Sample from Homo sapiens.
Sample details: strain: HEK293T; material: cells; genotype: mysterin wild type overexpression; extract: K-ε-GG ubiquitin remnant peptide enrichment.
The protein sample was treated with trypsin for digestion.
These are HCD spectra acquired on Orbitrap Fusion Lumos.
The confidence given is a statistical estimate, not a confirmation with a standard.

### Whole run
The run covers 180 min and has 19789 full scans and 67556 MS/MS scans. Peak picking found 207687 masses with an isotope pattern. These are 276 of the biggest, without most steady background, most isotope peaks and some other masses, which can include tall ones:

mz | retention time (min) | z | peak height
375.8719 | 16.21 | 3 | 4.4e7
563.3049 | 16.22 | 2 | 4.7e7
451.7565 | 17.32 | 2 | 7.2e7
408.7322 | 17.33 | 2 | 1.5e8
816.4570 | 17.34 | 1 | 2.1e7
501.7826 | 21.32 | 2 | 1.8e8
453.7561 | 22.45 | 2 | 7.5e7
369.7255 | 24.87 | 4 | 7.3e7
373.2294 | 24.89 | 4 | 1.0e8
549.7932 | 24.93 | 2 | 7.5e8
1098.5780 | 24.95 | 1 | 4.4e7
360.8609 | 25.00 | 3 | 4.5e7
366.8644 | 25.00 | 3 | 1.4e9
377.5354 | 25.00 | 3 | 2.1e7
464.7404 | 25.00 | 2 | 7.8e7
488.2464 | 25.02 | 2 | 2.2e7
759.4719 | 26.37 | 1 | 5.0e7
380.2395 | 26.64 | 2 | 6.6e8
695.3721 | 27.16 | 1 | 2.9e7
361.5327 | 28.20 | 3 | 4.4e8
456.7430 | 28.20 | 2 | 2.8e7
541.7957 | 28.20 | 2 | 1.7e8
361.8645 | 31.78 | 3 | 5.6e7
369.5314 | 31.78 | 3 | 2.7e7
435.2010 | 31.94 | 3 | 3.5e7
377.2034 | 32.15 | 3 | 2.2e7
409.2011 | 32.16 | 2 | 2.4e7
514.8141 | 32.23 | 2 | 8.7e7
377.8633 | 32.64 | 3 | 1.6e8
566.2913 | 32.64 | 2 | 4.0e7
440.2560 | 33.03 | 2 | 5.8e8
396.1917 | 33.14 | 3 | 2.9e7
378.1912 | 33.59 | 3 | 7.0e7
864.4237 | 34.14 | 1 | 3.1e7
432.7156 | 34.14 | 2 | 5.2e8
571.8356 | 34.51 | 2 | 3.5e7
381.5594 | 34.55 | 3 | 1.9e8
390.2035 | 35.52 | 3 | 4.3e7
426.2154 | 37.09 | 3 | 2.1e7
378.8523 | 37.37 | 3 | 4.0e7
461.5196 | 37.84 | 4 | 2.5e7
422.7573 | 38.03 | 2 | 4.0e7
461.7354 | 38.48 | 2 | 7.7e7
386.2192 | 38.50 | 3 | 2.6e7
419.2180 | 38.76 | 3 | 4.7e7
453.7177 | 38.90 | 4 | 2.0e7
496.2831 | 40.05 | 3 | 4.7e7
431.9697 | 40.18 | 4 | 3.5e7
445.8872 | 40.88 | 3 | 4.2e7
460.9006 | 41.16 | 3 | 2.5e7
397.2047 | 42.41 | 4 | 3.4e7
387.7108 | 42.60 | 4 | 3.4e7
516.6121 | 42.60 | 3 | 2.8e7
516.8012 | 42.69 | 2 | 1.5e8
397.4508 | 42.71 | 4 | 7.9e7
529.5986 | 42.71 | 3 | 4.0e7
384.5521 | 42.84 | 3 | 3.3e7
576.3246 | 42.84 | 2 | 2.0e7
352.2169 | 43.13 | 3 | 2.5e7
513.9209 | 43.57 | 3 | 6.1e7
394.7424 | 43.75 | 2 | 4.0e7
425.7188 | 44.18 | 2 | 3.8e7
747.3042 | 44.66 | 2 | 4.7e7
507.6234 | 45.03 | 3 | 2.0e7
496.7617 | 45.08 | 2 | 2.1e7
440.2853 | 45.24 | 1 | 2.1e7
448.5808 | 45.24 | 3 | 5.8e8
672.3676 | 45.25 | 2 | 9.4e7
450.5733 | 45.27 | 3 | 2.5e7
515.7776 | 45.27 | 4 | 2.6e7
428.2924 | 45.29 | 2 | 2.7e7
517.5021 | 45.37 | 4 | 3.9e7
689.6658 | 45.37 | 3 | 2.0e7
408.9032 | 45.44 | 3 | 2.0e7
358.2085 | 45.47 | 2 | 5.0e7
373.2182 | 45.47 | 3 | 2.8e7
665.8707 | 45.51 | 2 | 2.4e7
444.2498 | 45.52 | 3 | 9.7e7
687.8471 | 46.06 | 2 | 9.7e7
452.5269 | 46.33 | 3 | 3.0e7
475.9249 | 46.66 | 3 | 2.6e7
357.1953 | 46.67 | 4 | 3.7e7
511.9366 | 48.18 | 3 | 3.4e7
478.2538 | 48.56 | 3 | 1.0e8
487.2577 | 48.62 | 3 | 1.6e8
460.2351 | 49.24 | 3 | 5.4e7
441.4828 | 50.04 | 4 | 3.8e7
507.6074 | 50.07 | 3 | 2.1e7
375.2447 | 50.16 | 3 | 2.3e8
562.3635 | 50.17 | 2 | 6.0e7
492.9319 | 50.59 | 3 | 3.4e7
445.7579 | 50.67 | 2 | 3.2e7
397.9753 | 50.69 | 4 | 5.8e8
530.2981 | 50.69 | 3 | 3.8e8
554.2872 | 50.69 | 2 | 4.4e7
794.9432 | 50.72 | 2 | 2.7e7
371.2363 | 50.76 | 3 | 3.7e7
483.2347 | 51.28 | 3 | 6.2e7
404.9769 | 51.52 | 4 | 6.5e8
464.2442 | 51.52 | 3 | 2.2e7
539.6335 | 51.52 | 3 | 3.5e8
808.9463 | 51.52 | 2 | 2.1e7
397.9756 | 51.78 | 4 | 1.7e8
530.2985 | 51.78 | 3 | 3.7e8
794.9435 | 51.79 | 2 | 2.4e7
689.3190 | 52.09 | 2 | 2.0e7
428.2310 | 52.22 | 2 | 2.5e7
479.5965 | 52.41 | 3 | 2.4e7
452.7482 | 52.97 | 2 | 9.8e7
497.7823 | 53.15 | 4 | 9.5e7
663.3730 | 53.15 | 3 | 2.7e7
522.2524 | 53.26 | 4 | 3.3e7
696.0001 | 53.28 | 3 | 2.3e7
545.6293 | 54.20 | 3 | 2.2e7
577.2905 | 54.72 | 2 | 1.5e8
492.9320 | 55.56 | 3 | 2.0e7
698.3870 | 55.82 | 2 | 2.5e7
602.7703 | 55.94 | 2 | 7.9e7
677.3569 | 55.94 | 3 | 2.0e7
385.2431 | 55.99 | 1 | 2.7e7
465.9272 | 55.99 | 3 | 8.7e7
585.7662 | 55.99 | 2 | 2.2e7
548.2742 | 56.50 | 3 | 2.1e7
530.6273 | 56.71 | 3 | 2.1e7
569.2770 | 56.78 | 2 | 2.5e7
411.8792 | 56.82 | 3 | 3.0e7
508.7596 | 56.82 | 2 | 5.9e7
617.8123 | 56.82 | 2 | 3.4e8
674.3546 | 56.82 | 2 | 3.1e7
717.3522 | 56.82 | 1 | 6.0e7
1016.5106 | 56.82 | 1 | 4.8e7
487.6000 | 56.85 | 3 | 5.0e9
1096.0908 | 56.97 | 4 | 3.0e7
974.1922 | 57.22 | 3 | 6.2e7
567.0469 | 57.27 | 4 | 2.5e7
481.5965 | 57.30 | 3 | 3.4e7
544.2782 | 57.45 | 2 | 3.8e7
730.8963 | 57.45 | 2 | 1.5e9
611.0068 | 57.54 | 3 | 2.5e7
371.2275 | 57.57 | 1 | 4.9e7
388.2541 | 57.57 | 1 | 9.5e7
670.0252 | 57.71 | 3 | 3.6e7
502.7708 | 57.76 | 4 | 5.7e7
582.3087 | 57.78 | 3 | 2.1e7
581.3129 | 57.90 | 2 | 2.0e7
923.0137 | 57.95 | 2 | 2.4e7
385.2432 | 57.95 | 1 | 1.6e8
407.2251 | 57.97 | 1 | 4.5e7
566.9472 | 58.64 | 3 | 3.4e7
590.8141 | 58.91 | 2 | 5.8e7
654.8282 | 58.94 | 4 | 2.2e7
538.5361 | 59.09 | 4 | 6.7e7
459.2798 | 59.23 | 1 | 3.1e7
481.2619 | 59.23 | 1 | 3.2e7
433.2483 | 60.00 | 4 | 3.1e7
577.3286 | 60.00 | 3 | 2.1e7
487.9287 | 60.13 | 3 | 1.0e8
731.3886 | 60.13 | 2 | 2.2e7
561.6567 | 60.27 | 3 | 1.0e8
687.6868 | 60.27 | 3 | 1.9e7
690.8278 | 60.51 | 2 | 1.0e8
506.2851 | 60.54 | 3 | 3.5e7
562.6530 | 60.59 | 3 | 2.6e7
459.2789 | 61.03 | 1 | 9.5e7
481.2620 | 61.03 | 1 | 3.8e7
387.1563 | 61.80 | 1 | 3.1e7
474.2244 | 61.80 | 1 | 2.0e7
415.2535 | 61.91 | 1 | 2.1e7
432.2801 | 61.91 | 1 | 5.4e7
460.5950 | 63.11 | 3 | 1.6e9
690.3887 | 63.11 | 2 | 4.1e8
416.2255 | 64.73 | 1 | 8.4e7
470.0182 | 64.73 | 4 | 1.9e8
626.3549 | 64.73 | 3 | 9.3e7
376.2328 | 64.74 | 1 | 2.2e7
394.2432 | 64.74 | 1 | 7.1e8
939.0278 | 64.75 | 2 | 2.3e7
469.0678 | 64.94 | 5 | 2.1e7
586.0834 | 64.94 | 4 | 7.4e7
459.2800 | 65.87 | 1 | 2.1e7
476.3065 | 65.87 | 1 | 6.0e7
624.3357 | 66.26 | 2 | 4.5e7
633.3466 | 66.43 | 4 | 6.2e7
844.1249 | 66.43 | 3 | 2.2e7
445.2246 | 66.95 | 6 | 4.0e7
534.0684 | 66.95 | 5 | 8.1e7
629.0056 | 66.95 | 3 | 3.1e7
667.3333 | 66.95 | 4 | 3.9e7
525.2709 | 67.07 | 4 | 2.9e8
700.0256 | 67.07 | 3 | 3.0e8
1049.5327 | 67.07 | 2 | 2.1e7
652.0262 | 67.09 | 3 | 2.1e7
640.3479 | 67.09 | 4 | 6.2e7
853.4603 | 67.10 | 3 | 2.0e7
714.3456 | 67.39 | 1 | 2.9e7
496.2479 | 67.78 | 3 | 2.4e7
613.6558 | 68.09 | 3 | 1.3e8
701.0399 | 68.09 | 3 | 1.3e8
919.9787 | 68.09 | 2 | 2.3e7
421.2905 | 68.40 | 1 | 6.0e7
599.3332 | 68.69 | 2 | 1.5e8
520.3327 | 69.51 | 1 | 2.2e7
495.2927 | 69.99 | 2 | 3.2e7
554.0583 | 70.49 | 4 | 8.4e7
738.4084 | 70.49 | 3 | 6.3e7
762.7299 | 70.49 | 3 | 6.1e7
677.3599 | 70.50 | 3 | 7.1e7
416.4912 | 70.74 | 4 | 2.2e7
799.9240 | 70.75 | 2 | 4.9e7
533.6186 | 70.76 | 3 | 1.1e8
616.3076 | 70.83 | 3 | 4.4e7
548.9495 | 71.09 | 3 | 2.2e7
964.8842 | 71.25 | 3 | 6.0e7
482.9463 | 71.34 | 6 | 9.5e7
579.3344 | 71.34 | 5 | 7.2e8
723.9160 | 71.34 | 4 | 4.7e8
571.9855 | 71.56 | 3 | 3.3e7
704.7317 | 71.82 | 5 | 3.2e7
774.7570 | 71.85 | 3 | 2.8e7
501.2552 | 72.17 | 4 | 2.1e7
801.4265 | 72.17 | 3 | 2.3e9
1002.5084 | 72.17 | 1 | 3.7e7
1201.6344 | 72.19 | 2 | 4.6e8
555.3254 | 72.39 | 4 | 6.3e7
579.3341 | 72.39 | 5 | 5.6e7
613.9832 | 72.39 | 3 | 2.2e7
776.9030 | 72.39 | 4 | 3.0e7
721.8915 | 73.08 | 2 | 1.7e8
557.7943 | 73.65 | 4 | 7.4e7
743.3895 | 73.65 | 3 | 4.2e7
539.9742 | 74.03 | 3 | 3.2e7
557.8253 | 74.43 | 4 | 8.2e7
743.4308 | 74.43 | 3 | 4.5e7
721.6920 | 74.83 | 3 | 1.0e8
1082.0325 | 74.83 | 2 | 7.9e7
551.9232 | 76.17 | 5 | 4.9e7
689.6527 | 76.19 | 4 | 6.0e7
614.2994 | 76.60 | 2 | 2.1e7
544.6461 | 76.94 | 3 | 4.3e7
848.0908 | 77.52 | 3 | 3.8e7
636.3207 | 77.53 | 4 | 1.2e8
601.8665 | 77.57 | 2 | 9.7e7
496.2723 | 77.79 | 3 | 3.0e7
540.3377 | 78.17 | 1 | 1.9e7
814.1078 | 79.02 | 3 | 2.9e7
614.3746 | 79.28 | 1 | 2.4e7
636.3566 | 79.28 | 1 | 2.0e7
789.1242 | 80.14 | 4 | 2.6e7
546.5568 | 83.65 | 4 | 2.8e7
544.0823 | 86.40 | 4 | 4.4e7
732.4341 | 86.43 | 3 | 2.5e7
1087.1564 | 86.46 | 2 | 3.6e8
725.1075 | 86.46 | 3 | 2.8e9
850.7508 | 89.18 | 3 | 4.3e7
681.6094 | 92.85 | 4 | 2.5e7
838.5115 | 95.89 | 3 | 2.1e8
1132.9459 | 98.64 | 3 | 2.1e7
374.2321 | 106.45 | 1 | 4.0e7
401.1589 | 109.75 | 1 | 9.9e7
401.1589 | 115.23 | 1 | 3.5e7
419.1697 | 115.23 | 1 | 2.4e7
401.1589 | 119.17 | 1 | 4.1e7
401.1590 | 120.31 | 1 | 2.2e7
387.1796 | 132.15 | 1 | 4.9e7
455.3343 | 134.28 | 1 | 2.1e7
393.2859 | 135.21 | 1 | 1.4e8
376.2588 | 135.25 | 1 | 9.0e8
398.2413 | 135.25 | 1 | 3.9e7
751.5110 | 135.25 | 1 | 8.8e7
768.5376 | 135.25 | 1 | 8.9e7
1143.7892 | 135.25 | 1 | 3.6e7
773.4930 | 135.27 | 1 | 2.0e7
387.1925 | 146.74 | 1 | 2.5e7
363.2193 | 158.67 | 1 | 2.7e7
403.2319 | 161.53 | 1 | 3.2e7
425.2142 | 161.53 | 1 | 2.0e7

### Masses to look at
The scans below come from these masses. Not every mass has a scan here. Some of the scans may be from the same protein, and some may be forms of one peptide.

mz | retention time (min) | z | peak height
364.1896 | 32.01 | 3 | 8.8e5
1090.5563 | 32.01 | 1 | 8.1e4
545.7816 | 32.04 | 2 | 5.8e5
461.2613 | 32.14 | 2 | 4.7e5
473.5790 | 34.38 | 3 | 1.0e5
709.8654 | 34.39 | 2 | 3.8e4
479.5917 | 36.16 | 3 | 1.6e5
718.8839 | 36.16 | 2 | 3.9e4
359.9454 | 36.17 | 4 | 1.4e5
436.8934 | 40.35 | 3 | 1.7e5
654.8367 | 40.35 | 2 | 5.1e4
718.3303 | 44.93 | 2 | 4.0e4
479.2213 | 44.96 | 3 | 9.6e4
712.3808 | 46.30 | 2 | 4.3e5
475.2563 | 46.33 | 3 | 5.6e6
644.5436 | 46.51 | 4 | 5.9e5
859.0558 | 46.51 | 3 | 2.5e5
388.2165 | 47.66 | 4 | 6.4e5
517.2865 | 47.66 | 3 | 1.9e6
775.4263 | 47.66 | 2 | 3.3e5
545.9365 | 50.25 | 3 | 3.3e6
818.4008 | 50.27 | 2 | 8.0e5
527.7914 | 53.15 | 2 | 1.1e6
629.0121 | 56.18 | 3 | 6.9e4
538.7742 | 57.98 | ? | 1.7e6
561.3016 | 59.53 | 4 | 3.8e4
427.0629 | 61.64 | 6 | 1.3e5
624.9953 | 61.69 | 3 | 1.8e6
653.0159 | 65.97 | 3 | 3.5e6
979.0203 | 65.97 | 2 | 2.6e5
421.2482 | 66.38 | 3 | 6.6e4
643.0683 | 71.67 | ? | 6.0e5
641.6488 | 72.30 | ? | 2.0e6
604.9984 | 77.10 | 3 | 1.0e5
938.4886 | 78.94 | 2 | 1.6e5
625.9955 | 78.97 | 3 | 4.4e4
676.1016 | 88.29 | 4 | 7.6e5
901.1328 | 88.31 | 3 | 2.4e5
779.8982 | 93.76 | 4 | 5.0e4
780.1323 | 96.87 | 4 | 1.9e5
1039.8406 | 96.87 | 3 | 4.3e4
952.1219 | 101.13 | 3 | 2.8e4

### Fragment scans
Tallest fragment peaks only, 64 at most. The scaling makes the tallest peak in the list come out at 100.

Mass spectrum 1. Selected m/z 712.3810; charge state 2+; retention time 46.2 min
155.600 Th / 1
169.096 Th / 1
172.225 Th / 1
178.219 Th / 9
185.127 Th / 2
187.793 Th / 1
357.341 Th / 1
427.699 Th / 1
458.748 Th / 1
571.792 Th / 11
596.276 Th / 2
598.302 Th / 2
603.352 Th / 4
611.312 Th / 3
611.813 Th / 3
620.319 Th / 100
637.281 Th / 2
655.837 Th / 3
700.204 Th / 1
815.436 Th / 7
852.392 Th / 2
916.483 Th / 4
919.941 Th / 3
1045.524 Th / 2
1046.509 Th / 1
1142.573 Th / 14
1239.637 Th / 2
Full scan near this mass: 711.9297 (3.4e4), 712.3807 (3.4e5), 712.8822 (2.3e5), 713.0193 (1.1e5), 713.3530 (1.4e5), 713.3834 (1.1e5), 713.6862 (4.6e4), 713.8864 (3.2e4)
Fragment ions: 603.352 -> y4, 815.436 -> y6, 916.483 -> y7, 458.748 -> y7++, 1045.524 -> y8, 1142.573 -> y9, 571.792 -> y9++, 1239.637 -> y10, 620.319 -> y10++, 655.837 -> y11++, 185.127 -> b2, 611.312 -> y10-H2O++, 169.096 -> internal AP, 637.281 -> internal PPETPD, 611.813 -> y10-H2O++ 13C
Plausible peptides:
  IAPPETPDSK(+114.04)VR: high, 99%

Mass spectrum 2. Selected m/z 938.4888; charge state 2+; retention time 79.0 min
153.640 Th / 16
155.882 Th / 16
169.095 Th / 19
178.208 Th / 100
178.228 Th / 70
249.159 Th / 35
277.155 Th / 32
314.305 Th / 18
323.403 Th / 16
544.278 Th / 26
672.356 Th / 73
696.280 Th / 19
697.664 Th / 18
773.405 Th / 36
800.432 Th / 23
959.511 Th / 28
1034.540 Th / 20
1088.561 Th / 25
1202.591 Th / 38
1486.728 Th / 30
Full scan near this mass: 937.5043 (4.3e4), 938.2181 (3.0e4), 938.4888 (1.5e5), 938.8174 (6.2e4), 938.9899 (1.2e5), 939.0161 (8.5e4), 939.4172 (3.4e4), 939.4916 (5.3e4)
Fragment ions: 672.356 -> y6, 773.405 -> y7, 959.511 -> y9, 1202.591 -> y11, 1486.728 -> y14, 277.155 -> b2, 544.278 -> b5-NH3, 249.159 -> a2, 169.095 -> internal PA
Plausible peptides:
  LYIGNLNESVTPADLEK: fairly high, 90%

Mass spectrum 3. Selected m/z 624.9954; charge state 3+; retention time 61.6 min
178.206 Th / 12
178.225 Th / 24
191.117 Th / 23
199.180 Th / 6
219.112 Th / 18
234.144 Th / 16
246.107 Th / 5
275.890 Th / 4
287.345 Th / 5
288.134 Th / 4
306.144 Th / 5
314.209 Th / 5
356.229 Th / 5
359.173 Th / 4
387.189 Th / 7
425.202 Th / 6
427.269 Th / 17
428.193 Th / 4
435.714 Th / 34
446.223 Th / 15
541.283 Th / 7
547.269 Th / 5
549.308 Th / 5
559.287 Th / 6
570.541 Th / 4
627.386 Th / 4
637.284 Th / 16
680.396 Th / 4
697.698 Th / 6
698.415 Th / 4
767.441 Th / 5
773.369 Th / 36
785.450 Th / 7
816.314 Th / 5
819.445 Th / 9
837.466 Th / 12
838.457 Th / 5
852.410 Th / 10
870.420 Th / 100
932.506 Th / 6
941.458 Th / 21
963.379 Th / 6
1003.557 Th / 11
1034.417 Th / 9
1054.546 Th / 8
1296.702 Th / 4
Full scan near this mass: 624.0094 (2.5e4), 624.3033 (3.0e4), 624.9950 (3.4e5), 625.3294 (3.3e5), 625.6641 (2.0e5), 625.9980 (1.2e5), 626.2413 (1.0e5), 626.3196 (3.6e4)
Fragment ions: 234.144 -> y2, 446.223 -> y4, 547.269 -> y5, 773.369 -> y7, 387.189 -> y7++, 870.420 -> y8, 435.714 -> y8++, 941.458 -> y9, 1054.546 -> y10, 1296.702 -> y11, 219.112 -> b2, 306.144 -> b3, 819.445 -> b7, 932.506 -> b8, 1003.557 -> b9, 852.410 -> y8-H2O, 288.134 -> b3-H2O, 359.173 -> b4-H2O, 559.287 -> b6-H2O, 191.117 -> a2, 246.107 -> internal SAS, 356.229 -> internal IK(+114.04), 425.202 -> internal PPET, 427.269 -> internal K(+114.04)IA, 637.284 -> internal PPETPD
Plausible peptides:
  FASASIK(+114.04)IAPPETPDSK: high, 99%

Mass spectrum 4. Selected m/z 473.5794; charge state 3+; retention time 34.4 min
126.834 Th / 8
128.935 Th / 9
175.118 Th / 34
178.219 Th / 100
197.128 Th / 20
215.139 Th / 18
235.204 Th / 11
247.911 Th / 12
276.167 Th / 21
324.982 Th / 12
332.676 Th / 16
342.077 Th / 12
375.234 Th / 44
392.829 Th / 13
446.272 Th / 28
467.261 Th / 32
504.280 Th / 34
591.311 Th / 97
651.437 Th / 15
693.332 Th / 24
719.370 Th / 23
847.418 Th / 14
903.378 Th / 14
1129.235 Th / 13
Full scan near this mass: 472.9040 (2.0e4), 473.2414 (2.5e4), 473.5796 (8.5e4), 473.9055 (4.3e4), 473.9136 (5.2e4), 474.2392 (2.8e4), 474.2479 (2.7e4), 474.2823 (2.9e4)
Fragment ions: 175.118 -> y1, 276.167 -> y2, 375.234 -> y3, 504.280 -> y4, 591.311 -> y5, 719.370 -> y6, 847.418 -> y7, 467.261 -> b3-H2O, 215.139 -> a2
Plausible peptides:
  EIK(+114.04)SQQSEVTR: high, 99%

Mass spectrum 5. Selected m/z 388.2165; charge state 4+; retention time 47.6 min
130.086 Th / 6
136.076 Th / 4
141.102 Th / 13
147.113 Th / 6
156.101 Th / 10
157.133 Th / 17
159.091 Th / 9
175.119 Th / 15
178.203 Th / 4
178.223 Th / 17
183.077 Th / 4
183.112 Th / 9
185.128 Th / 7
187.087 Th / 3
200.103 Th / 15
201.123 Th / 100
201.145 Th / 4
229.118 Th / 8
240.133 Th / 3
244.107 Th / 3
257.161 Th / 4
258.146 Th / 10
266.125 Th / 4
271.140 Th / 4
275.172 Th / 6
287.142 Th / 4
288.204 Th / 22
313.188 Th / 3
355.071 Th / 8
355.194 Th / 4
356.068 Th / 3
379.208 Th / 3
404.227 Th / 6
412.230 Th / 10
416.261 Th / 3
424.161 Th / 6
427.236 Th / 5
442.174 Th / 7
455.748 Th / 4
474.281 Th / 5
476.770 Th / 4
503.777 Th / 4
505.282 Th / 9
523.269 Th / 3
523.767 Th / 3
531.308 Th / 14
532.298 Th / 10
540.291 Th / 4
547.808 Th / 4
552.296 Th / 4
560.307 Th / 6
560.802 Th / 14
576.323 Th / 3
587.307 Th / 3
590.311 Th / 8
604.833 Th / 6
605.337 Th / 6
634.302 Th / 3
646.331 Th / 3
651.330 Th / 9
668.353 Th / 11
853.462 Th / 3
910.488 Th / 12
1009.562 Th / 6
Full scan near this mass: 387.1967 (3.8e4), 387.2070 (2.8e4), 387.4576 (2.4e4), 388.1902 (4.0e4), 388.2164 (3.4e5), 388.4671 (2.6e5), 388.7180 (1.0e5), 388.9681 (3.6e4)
Fragment ions: 147.113 -> y1, 275.172 -> y2, 412.230 -> y3, 540.291 -> y4, 668.353 -> y5, 910.488 -> y6, 455.748 -> y6++, 1009.562 -> y7, 505.282 -> y7++, 604.833 -> y9++, 229.118 -> b2, 130.086 -> y1-NH3, 257.161 -> y2-H2O, 258.146 -> y2-NH3, 523.269 -> y4-NH3, 651.330 -> y5-NH3, 560.802 -> b9-H2O++, 201.123 -> a2, 157.133 -> internal LA-CO, 185.128 -> internal LA, 200.103 -> internal AQ, 266.125 -> internal QH, 313.188 -> internal LAQ, 605.337 -> y9++ 13C
Plausible peptides:
  DILAQVK(+114.04)QQHQK: high, 99%

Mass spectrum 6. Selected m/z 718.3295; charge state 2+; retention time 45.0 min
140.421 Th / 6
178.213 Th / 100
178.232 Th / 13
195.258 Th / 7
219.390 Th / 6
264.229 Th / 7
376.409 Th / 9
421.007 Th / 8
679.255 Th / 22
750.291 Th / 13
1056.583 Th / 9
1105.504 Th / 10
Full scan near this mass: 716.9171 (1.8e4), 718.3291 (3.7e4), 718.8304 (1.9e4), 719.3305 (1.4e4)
Fragment ions: 679.255 -> y5, 750.291 -> y6, 1105.504 -> y8
Plausible peptides:
  GC(+57.02)LLK(+114.04)APC(+57.02)C(+57.02)DK: fairly high, 90%

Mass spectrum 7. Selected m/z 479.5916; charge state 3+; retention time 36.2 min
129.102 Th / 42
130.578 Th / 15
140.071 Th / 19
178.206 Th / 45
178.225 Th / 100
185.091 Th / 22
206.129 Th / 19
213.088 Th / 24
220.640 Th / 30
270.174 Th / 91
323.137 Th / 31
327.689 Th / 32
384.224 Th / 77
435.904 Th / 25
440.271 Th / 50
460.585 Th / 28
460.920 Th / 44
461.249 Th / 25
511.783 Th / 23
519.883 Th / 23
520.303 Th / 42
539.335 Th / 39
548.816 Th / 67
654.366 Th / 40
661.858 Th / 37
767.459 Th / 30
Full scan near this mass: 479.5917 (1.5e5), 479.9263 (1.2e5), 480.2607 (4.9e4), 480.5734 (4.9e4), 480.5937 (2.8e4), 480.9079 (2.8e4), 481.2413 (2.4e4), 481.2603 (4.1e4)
Fragment ions: 440.271 -> y3, 220.640 -> y3++, 539.335 -> y4, 270.174 -> y4++, 654.366 -> y5, 327.689 -> y5++, 767.459 -> y6, 384.224 -> y6++, 548.816 -> y8++, 213.088 -> b2, 129.102 -> y1-H2O, 323.137 -> b3-H2O, 185.091 -> a2
Plausible peptides:
  (-17.03)-QTQSK(+114.04)IDVHRK: high, 99%

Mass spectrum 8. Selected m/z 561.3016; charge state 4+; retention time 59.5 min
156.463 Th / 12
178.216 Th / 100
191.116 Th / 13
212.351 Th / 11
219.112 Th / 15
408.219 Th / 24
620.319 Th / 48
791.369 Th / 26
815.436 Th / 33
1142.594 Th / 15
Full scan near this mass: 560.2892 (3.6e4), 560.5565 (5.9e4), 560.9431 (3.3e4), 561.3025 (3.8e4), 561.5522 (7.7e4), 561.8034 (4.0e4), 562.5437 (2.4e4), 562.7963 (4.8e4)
Fragment ions: 815.436 -> y6, 408.219 -> y6++, 620.319 -> y10++, 219.112 -> b2, 191.116 -> a2
Plausible peptides:
  FASASIK(+114.04)IAPPETPDSK(+114.04)VR: very low, 35%

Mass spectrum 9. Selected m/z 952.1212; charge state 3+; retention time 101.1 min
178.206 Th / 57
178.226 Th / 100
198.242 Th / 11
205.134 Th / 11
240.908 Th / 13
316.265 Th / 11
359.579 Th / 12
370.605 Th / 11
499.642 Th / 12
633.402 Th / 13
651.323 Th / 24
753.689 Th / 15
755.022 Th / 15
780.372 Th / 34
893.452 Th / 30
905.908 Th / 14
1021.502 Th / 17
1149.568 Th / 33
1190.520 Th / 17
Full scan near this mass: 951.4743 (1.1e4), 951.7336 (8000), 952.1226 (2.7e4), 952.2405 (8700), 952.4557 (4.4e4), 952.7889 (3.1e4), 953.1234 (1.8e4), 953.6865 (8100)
Fragment ions: 651.323 -> y5, 780.372 -> y6, 893.452 -> y7, 1021.502 -> y8, 1149.568 -> y9
Plausible peptides:
  APQTFK(+114.04)MDDLLAEMQQIEQSNFR: low, 60%

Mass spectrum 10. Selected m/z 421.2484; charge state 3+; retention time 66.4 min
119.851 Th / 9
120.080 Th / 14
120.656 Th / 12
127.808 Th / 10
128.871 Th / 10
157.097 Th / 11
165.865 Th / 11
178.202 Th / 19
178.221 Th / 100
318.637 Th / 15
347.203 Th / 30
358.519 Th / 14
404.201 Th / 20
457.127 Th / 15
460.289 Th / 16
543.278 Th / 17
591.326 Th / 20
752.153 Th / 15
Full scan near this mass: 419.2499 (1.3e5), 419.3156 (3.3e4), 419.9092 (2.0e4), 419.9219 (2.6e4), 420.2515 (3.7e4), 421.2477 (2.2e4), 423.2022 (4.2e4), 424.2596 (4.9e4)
Fragment ions: 347.203 -> y3, 460.289 -> y4, 591.326 -> y5
Plausible peptides:
  TTLLK(+114.04)MLATR: fairly high, 90%

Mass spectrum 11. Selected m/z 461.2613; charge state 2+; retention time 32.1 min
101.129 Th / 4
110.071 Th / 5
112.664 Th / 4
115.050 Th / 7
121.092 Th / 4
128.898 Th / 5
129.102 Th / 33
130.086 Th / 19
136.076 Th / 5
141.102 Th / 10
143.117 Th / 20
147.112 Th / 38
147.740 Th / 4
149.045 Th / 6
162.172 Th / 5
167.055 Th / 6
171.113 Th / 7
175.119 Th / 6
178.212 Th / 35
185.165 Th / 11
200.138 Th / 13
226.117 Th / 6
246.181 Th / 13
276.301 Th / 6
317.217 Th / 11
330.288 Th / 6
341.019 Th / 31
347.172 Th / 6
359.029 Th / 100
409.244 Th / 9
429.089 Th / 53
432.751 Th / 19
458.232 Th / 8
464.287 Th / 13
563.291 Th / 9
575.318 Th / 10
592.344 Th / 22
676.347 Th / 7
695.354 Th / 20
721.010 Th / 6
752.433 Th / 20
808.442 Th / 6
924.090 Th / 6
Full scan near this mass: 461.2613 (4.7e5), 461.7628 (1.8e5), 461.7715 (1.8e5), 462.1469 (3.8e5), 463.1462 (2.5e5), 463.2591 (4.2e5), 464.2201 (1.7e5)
Fragment ions: 147.112 -> y1, 246.181 -> y2, 317.217 -> y3, 464.287 -> y4, 592.344 -> y5, 458.232 -> b3, 676.347 -> b5, 129.102 -> y1-H2O, 130.086 -> y1-NH3, 575.318 -> y5-NH3, 347.172 -> internal QFA
Plausible peptides:
  SK(+114.04)QFAVK: high, 99%

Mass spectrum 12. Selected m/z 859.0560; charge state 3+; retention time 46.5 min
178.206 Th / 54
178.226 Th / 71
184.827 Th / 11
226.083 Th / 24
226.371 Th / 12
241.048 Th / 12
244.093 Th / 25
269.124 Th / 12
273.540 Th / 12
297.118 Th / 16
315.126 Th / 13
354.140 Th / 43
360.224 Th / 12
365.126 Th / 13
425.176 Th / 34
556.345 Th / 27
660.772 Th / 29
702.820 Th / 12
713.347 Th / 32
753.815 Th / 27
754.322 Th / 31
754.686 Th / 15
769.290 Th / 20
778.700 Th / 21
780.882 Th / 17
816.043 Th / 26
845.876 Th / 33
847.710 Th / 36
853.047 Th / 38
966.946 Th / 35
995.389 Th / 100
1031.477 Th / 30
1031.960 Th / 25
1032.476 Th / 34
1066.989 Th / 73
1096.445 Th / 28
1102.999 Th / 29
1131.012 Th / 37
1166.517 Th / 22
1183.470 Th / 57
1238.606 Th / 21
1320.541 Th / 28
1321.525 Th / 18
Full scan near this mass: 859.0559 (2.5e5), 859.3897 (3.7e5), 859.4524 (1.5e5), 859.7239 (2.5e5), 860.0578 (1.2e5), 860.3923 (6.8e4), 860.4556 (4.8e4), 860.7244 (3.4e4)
Fragment ions: 769.290 -> y7, 995.389 -> y9, 1096.445 -> y10, 1183.470 -> y11, 1320.541 -> y12, 660.772 -> y12++, 753.815 -> y14++, 845.876 -> y16++, 966.946 -> y17++, 1031.477 -> y18++, 1066.989 -> y19++, 1131.012 -> y21++, 1166.517 -> y22++, 816.043 -> y23+++, 244.093 -> b2, 315.126 -> b3, 226.083 -> b2-H2O, 297.118 -> b3-H2O, 354.140 -> b4-H2O, 425.176 -> b5-H2O, 1238.606 -> b12-NH3, 853.047 -> parent-H2O+++, 754.322 -> y14++ 13C
Plausible peptides:
  ENAGAAEK(+114.04)AISVHSTPEGC(+57.02)SSAC(+57.02)K: high, 99%

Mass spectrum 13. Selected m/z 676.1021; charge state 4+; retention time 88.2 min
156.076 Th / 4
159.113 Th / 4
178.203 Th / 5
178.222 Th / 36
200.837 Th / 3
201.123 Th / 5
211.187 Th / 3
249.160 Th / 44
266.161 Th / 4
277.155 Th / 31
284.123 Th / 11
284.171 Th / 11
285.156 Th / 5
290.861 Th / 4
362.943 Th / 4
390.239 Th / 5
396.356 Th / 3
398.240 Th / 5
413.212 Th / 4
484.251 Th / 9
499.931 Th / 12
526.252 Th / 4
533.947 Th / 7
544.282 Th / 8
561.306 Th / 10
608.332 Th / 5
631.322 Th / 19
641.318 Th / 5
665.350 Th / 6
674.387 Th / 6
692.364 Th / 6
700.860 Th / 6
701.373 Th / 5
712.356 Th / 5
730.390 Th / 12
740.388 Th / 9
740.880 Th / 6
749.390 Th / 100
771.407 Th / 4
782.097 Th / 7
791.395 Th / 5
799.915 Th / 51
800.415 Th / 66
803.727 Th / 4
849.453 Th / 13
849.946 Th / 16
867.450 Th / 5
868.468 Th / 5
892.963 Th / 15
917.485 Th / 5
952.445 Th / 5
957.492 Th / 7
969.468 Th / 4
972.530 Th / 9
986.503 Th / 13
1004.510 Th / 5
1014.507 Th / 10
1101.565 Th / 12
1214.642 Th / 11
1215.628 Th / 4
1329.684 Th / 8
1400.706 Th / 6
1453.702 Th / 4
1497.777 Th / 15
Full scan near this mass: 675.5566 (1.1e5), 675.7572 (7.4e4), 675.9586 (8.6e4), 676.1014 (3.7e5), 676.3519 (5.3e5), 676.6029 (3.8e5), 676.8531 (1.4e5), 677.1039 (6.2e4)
Fragment ions: 284.171 -> y2, 413.212 -> y3, 484.251 -> y4, 631.322 -> y5, 730.390 -> y6, 972.530 -> y7, 1101.565 -> y8, 1214.642 -> y9, 1329.684 -> y10, 665.350 -> y10++, 1400.706 -> y11, 700.860 -> y11++, 1497.777 -> y12, 749.390 -> y12++, 499.931 -> y12+++, 799.915 -> y13++, 849.453 -> y14++, 892.963 -> y15++, 957.492 -> y16++, 1014.507 -> y17++, 277.155 -> b2, 390.239 -> b3, 561.306 -> b5, 674.387 -> b6, 917.485 -> b8, 1004.510 -> b9, 986.503 -> b17++, 266.161 -> y2-H2O, 740.388 -> y12-H2O++, 740.880 -> y12-NH3++, 791.395 -> y13-NH3++, 544.282 -> b5-NH3, 771.407 -> b7-NH3, 249.160 -> a2, 201.123 -> internal VT, 284.123 -> internal PAD, 285.156 -> internal IGN, 398.240 -> internal IGNL, 526.252 -> internal PADLE, 800.415 -> y13++ 13C
Plausible peptides:
  LYIGNLNESVTPADLEK(+114.04)VFAEHK: high, 99%

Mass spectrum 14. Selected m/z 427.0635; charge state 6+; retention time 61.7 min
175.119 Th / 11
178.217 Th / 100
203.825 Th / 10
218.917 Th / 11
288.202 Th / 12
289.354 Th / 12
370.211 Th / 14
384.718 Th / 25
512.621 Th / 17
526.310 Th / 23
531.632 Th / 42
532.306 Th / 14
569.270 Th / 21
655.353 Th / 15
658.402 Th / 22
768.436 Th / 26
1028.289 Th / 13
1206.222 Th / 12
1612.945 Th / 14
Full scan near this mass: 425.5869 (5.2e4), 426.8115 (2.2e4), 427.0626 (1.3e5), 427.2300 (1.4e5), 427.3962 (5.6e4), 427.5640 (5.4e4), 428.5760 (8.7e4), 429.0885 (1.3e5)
Fragment ions: 175.119 -> y1, 288.202 -> y2, 526.310 -> y4, 655.353 -> y5, 768.436 -> y6, 384.718 -> y6++, 531.632 -> y12+++
Plausible peptides:
  LKEENFFGPKEEVK(+114.04)LETHIR: very low, 30%
  LK(+114.04)EENFFGPKEEVKLETHIR: very low, 30%
  LKEENFFGPK(+114.04)EEVKLETHIR: very low, 25%

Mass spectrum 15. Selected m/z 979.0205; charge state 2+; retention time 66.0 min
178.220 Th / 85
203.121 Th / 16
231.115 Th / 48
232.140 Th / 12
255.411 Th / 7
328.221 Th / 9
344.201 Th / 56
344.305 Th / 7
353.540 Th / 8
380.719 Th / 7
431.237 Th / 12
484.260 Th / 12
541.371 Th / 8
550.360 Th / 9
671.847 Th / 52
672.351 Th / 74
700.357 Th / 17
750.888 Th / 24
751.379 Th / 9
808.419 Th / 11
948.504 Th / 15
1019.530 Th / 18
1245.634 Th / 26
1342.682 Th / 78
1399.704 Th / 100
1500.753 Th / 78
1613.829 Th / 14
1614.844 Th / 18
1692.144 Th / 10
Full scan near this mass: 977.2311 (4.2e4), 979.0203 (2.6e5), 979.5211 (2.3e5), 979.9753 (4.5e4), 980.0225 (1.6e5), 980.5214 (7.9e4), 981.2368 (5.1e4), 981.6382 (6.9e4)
Fragment ions: 232.140 -> y2, 431.237 -> y4, 948.504 -> y7, 1019.530 -> y8, 1245.634 -> y10, 1342.682 -> y11, 671.847 -> y11++, 1399.704 -> y12, 700.357 -> y12++, 1500.753 -> y13, 750.888 -> y13++, 1613.829 -> y14, 231.115 -> b2, 344.201 -> b3, 203.121 -> a2, 328.221 -> internal IIT, 672.351 -> y11++ 13C, 1614.844 -> y14 13C
Plausible peptides:
  MVIITGPPEAQFK(+114.04)AQGR: high, 99%

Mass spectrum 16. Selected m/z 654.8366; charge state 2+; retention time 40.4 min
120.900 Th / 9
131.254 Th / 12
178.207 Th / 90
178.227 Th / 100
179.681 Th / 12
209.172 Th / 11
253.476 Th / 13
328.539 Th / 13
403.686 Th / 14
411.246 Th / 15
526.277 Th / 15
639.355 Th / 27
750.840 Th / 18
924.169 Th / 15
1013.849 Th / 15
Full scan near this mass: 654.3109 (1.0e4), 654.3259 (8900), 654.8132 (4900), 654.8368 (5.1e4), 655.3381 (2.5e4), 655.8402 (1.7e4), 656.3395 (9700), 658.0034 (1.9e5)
Against scan 7, this peptide measures about 128.09 Da lighter. Moved by the same mass: scan 7's y4 to 411.246 (y3 here), y5 to 526.277 (y4 here), y6 to 639.355 (y5 here).
Fragment ions: 411.246 -> y3, 526.277 -> y4, 639.355 -> y5
Plausible peptides:
  (-17.03)-QTQSK(+114.04)IDVHR: fairly high, 90%

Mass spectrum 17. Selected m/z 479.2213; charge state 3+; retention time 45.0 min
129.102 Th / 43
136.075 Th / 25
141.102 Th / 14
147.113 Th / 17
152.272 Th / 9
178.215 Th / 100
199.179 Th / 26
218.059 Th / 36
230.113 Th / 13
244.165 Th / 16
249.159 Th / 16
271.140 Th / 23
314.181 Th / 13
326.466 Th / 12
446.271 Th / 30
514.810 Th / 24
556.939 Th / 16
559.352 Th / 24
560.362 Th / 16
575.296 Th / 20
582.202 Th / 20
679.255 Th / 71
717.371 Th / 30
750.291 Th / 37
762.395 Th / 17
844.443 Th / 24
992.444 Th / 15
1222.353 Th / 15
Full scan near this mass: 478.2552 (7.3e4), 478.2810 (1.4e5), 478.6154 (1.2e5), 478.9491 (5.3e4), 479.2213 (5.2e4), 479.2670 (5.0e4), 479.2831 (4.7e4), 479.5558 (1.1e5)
Fragment ions: 147.113 -> y1, 582.202 -> y4, 679.255 -> y5, 750.291 -> y6, 992.444 -> y7, 218.059 -> b2, 129.102 -> y1-H2O
Plausible peptides:
  GC(+57.02)LLK(+114.04)APC(+57.02)C(+57.02)DK: high, 99%

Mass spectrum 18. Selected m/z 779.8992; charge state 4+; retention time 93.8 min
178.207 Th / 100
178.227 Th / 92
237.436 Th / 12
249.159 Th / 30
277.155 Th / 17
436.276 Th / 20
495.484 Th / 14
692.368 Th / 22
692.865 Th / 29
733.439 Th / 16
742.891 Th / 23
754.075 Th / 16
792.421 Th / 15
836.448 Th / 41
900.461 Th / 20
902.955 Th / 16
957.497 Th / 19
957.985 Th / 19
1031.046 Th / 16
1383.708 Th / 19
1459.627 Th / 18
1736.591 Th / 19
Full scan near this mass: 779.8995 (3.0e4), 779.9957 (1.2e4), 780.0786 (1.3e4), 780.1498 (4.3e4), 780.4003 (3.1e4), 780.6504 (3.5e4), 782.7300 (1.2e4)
Fragment ions: 1383.708 -> y12, 692.368 -> y12++, 742.891 -> y13++, 792.421 -> y14++, 900.461 -> y16++, 957.497 -> y17++, 692.865 -> y12++ 13C
Plausible peptides:
  (+42.01)-MNK(+114.04)LYIGNLNESVTPADLEKVFAEHK: low, 60%

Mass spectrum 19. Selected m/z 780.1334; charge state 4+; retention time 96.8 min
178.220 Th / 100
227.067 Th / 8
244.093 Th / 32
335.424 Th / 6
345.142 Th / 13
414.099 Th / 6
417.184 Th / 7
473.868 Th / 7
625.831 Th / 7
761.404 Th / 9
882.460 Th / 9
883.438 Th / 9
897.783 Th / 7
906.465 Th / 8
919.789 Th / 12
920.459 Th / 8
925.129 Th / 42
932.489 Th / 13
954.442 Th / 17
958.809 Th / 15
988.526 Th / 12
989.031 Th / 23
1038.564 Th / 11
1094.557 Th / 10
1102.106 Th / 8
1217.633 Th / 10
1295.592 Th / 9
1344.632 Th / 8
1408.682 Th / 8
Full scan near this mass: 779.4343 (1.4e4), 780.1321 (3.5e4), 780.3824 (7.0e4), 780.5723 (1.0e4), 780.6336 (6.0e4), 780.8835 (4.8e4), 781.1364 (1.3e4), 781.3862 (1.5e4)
Fragment ions: 954.442 -> y8, 1295.592 -> y11, 1408.682 -> y12, 882.460 -> y14++, 988.526 -> y16++, 1102.106 -> y18++, 925.129 -> y23+++, 958.809 -> y24+++, 244.093 -> b2, 345.142 -> b3, 227.067 -> b2-NH3, 989.031 -> y16++ 13C
Plausible peptides:
  DQTPDENDQVIVK(+114.04)IIGHFYASQMAQR: fairly high, 90%

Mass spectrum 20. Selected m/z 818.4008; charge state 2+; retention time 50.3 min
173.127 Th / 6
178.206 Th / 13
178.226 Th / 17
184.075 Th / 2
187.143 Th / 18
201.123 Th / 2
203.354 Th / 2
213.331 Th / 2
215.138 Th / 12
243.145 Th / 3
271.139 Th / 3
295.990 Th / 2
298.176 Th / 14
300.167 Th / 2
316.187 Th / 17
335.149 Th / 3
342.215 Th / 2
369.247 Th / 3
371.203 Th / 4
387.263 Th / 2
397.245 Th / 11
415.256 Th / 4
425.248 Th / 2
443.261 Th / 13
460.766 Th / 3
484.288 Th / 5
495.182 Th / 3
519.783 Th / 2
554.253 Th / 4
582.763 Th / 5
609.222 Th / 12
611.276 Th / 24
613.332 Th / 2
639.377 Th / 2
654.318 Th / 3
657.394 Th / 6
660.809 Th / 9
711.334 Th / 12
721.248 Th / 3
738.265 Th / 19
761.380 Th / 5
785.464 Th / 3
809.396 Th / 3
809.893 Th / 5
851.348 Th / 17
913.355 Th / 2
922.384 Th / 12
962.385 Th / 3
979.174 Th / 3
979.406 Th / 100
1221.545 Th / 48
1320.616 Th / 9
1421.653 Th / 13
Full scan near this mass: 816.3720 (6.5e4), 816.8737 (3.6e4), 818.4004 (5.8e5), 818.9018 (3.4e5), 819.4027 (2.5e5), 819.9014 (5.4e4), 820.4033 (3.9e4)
Fragment ions: 335.149 -> y2, 495.182 -> y3, 609.222 -> y4, 738.265 -> y5, 851.348 -> y6, 922.384 -> y7, 979.406 -> y8, 1221.545 -> y9, 611.276 -> y9++, 1320.616 -> y10, 660.809 -> y10++, 1421.653 -> y11, 711.334 -> y11++, 215.138 -> b2, 316.187 -> b3, 415.256 -> b4, 657.394 -> b5, 962.385 -> y8-NH3, 298.176 -> b3-H2O, 397.245 -> b4-H2O, 639.377 -> b5-H2O, 187.143 -> a2, 809.396 -> parent-H2O++, 809.893 -> parent-NH3++, 173.127 -> internal TV-CO, 201.123 -> internal TV, 300.167 -> internal K(+114.04)G, 342.215 -> internal VK(+114.04), 371.203 -> internal K(+114.04)GA, 425.248 -> internal TVK(+114.04)-H2O, 443.261 -> internal TVK(+114.04), 484.288 -> internal K(+114.04)GAI
Plausible peptides:
  TITVK(+114.04)GAIENC(+57.02)C(+57.02)R: high, 99%

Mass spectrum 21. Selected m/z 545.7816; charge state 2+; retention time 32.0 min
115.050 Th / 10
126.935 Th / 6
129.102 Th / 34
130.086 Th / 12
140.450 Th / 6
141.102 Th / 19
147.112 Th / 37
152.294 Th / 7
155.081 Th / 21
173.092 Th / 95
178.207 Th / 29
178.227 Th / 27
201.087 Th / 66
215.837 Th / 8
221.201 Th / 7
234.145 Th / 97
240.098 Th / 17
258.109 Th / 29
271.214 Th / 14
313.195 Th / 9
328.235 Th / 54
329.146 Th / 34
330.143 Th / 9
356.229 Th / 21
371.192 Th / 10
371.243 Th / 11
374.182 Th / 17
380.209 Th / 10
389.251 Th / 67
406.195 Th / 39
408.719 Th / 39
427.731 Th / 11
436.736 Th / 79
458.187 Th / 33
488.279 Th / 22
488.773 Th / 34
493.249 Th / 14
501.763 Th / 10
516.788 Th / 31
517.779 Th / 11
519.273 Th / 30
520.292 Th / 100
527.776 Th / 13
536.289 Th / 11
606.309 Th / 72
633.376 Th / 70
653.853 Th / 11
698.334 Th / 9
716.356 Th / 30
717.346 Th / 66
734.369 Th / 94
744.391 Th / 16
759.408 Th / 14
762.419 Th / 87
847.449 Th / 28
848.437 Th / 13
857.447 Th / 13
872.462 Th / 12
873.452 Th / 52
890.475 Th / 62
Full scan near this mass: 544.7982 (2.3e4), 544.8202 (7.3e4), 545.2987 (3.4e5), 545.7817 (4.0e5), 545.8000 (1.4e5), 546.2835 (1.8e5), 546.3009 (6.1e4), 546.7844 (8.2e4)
Fragment ions: 147.112 -> y1, 389.251 -> y2, 520.292 -> y3, 633.376 -> y4, 762.419 -> y5, 890.475 -> y6, 201.087 -> b2, 329.146 -> b3, 458.187 -> b4, 129.102 -> y1-H2O, 130.086 -> y1-NH3, 371.243 -> y2-H2O, 872.462 -> y6-H2O, 873.452 -> y6-NH3, 436.736 -> y6-H2O++, 173.092 -> a2, 240.098 -> internal EQ-H2O, 258.109 -> internal EQ, 371.192 -> internal QEI
Plausible peptides:
  AEQEIMK(+114.04)K: high, 99%

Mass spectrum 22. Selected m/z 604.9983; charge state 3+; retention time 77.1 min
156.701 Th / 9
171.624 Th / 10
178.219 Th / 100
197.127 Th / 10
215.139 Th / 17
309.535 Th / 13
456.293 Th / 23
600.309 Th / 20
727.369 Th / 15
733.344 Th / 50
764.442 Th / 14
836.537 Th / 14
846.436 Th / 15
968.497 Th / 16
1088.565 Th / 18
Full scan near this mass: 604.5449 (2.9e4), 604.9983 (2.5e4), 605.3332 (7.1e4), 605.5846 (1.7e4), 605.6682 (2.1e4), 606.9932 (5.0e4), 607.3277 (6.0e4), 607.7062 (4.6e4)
Fragment ions: 733.344 -> y6, 846.436 -> y7, 1088.565 -> y8, 600.309 -> y9-NH3++, 215.139 -> a2
Plausible peptides:
  ELAVLAQK(+114.04)IGFC(+57.02)PPR: low, 60%

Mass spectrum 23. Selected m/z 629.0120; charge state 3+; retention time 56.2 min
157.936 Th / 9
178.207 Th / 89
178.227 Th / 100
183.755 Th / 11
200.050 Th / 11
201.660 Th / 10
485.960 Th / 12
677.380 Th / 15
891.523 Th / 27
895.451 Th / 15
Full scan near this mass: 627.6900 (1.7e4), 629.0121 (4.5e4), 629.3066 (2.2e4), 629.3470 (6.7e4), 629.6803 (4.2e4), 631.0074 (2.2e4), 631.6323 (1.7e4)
Fragment ions: 677.380 -> y6, 891.523 -> y8, 895.451 -> b9
Plausible peptides:
  HIVVSC(+57.02)AAGVTISSVEKK: low, 60%

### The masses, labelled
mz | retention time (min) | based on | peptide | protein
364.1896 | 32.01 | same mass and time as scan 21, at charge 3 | AEQEIMK(+114.04)K | IGF2BP1
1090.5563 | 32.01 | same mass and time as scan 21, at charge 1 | AEQEIMK(+114.04)K | IGF2BP1
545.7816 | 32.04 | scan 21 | AEQEIMK(+114.04)K | IGF2BP1
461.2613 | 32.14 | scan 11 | SK(+114.04)QFAVK | SNX1
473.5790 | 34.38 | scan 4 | EIK(+114.04)SQQSEVTR | SH3BGRL3
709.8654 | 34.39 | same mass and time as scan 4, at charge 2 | EIK(+114.04)SQQSEVTR | SH3BGRL3
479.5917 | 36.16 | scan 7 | (-17.03)-QTQSK(+114.04)IDVHRK | IGF2BP1 (or a close relative)
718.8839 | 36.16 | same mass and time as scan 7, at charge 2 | (-17.03)-QTQSK(+114.04)IDVHRK | IGF2BP1 (or a close relative)
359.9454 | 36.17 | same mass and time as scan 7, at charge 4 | (-17.03)-QTQSK(+114.04)IDVHRK | IGF2BP1 (or a close relative)
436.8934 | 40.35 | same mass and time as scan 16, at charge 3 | (-17.03)-QTQSK(+114.04)IDVHR | IGF2BP1 (or a close relative)
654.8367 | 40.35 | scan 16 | (-17.03)-QTQSK(+114.04)IDVHR | IGF2BP1 (or a close relative)
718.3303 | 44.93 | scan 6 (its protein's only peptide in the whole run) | GC(+57.02)LLK(+114.04)APC(+57.02)C(+57.02)DK | RCHY1 (rests on one peptide)
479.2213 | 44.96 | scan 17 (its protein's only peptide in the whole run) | GC(+57.02)LLK(+114.04)APC(+57.02)C(+57.02)DK | RCHY1 (rests on one peptide)
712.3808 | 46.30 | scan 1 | IAPPETPDSK(+114.04)VR | IGF2BP1
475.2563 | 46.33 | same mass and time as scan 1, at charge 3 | IAPPETPDSK(+114.04)VR | IGF2BP1
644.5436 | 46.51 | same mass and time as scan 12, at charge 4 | ENAGAAEK(+114.04)AISVHSTPEGC(+57.02)SSAC(+57.02)K | IGF2BP1
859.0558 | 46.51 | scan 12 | ENAGAAEK(+114.04)AISVHSTPEGC(+57.02)SSAC(+57.02)K | IGF2BP1
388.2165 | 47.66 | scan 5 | DILAQVK(+114.04)QQHQK | IGF2BP1
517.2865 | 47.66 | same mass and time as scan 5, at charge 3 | DILAQVK(+114.04)QQHQK | IGF2BP1
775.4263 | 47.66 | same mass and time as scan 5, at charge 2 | DILAQVK(+114.04)QQHQK | IGF2BP1
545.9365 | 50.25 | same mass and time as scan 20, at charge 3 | TITVK(+114.04)GAIENC(+57.02)C(+57.02)R | IGF2BP1
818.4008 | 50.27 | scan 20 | TITVK(+114.04)GAIENC(+57.02)C(+57.02)R | IGF2BP1
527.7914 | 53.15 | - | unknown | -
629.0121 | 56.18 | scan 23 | HIVVSC(+57.02)AAGVTISSVEKK (uncertain) | PYCR2, if the peptide is right
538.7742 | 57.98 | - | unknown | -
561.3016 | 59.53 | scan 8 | FASASIK(+114.04)IAPPETPDSK(+114.04)VR (only a guess) | IGF2BP1, if the peptide is right
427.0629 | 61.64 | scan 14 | LKEENFFGPKEEVK(+114.04)LETHIR (site uncertain) | IGF2BP1
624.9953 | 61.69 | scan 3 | FASASIK(+114.04)IAPPETPDSK | IGF2BP1
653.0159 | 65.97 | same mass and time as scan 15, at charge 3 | MVIITGPPEAQFK(+114.04)AQGR | IGF2BP1 (or a close relative)
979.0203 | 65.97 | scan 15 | MVIITGPPEAQFK(+114.04)AQGR | IGF2BP1 (or a close relative)
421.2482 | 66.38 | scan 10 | TTLLK(+114.04)MLATR | ABCF3
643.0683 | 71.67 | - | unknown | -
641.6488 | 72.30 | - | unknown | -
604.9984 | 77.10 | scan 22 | ELAVLAQK(+114.04)IGFC(+57.02)PPR (uncertain) | AS3MT, if the peptide is right
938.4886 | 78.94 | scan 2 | LYIGNLNESVTPADLEK | IGF2BP1
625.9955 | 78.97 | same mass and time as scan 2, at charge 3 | LYIGNLNESVTPADLEK | IGF2BP1
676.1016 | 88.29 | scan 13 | LYIGNLNESVTPADLEK(+114.04)VFAEHK | IGF2BP1
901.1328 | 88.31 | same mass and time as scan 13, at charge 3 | LYIGNLNESVTPADLEK(+114.04)VFAEHK | IGF2BP1
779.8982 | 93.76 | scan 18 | (+42.01)-MNK(+114.04)LYIGNLNESVTPADLEKVFAEHK (uncertain) | IGF2BP1, if the peptide is right
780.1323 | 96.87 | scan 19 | DQTPDENDQVIVK(+114.04)IIGHFYASQMAQR | IGF2BP1
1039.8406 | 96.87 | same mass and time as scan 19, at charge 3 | DQTPDENDQVIVK(+114.04)IIGHFYASQMAQR | IGF2BP1
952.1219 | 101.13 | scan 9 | APQTFK(+114.04)MDDLLAEMQQIEQSNFR (uncertain) | PEX5, if the peptide is right

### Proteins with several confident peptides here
- Scans 1, 2, 3, 5, 7, 12, 13, 14, 15, 16, 19, 20 and 21: 13 peptides of Insulin-like growth factor 2 mRNA-binding protein 1 (IGF2BP1, Q9NZI8). These scans cover residues 4-26, 224-258, 326-346, 434-469, 474-493, 526-551 and 555-566 of its 577 residues. 3 of the peptides could also come from a close relative. Scans 8 and 18 may belong here too.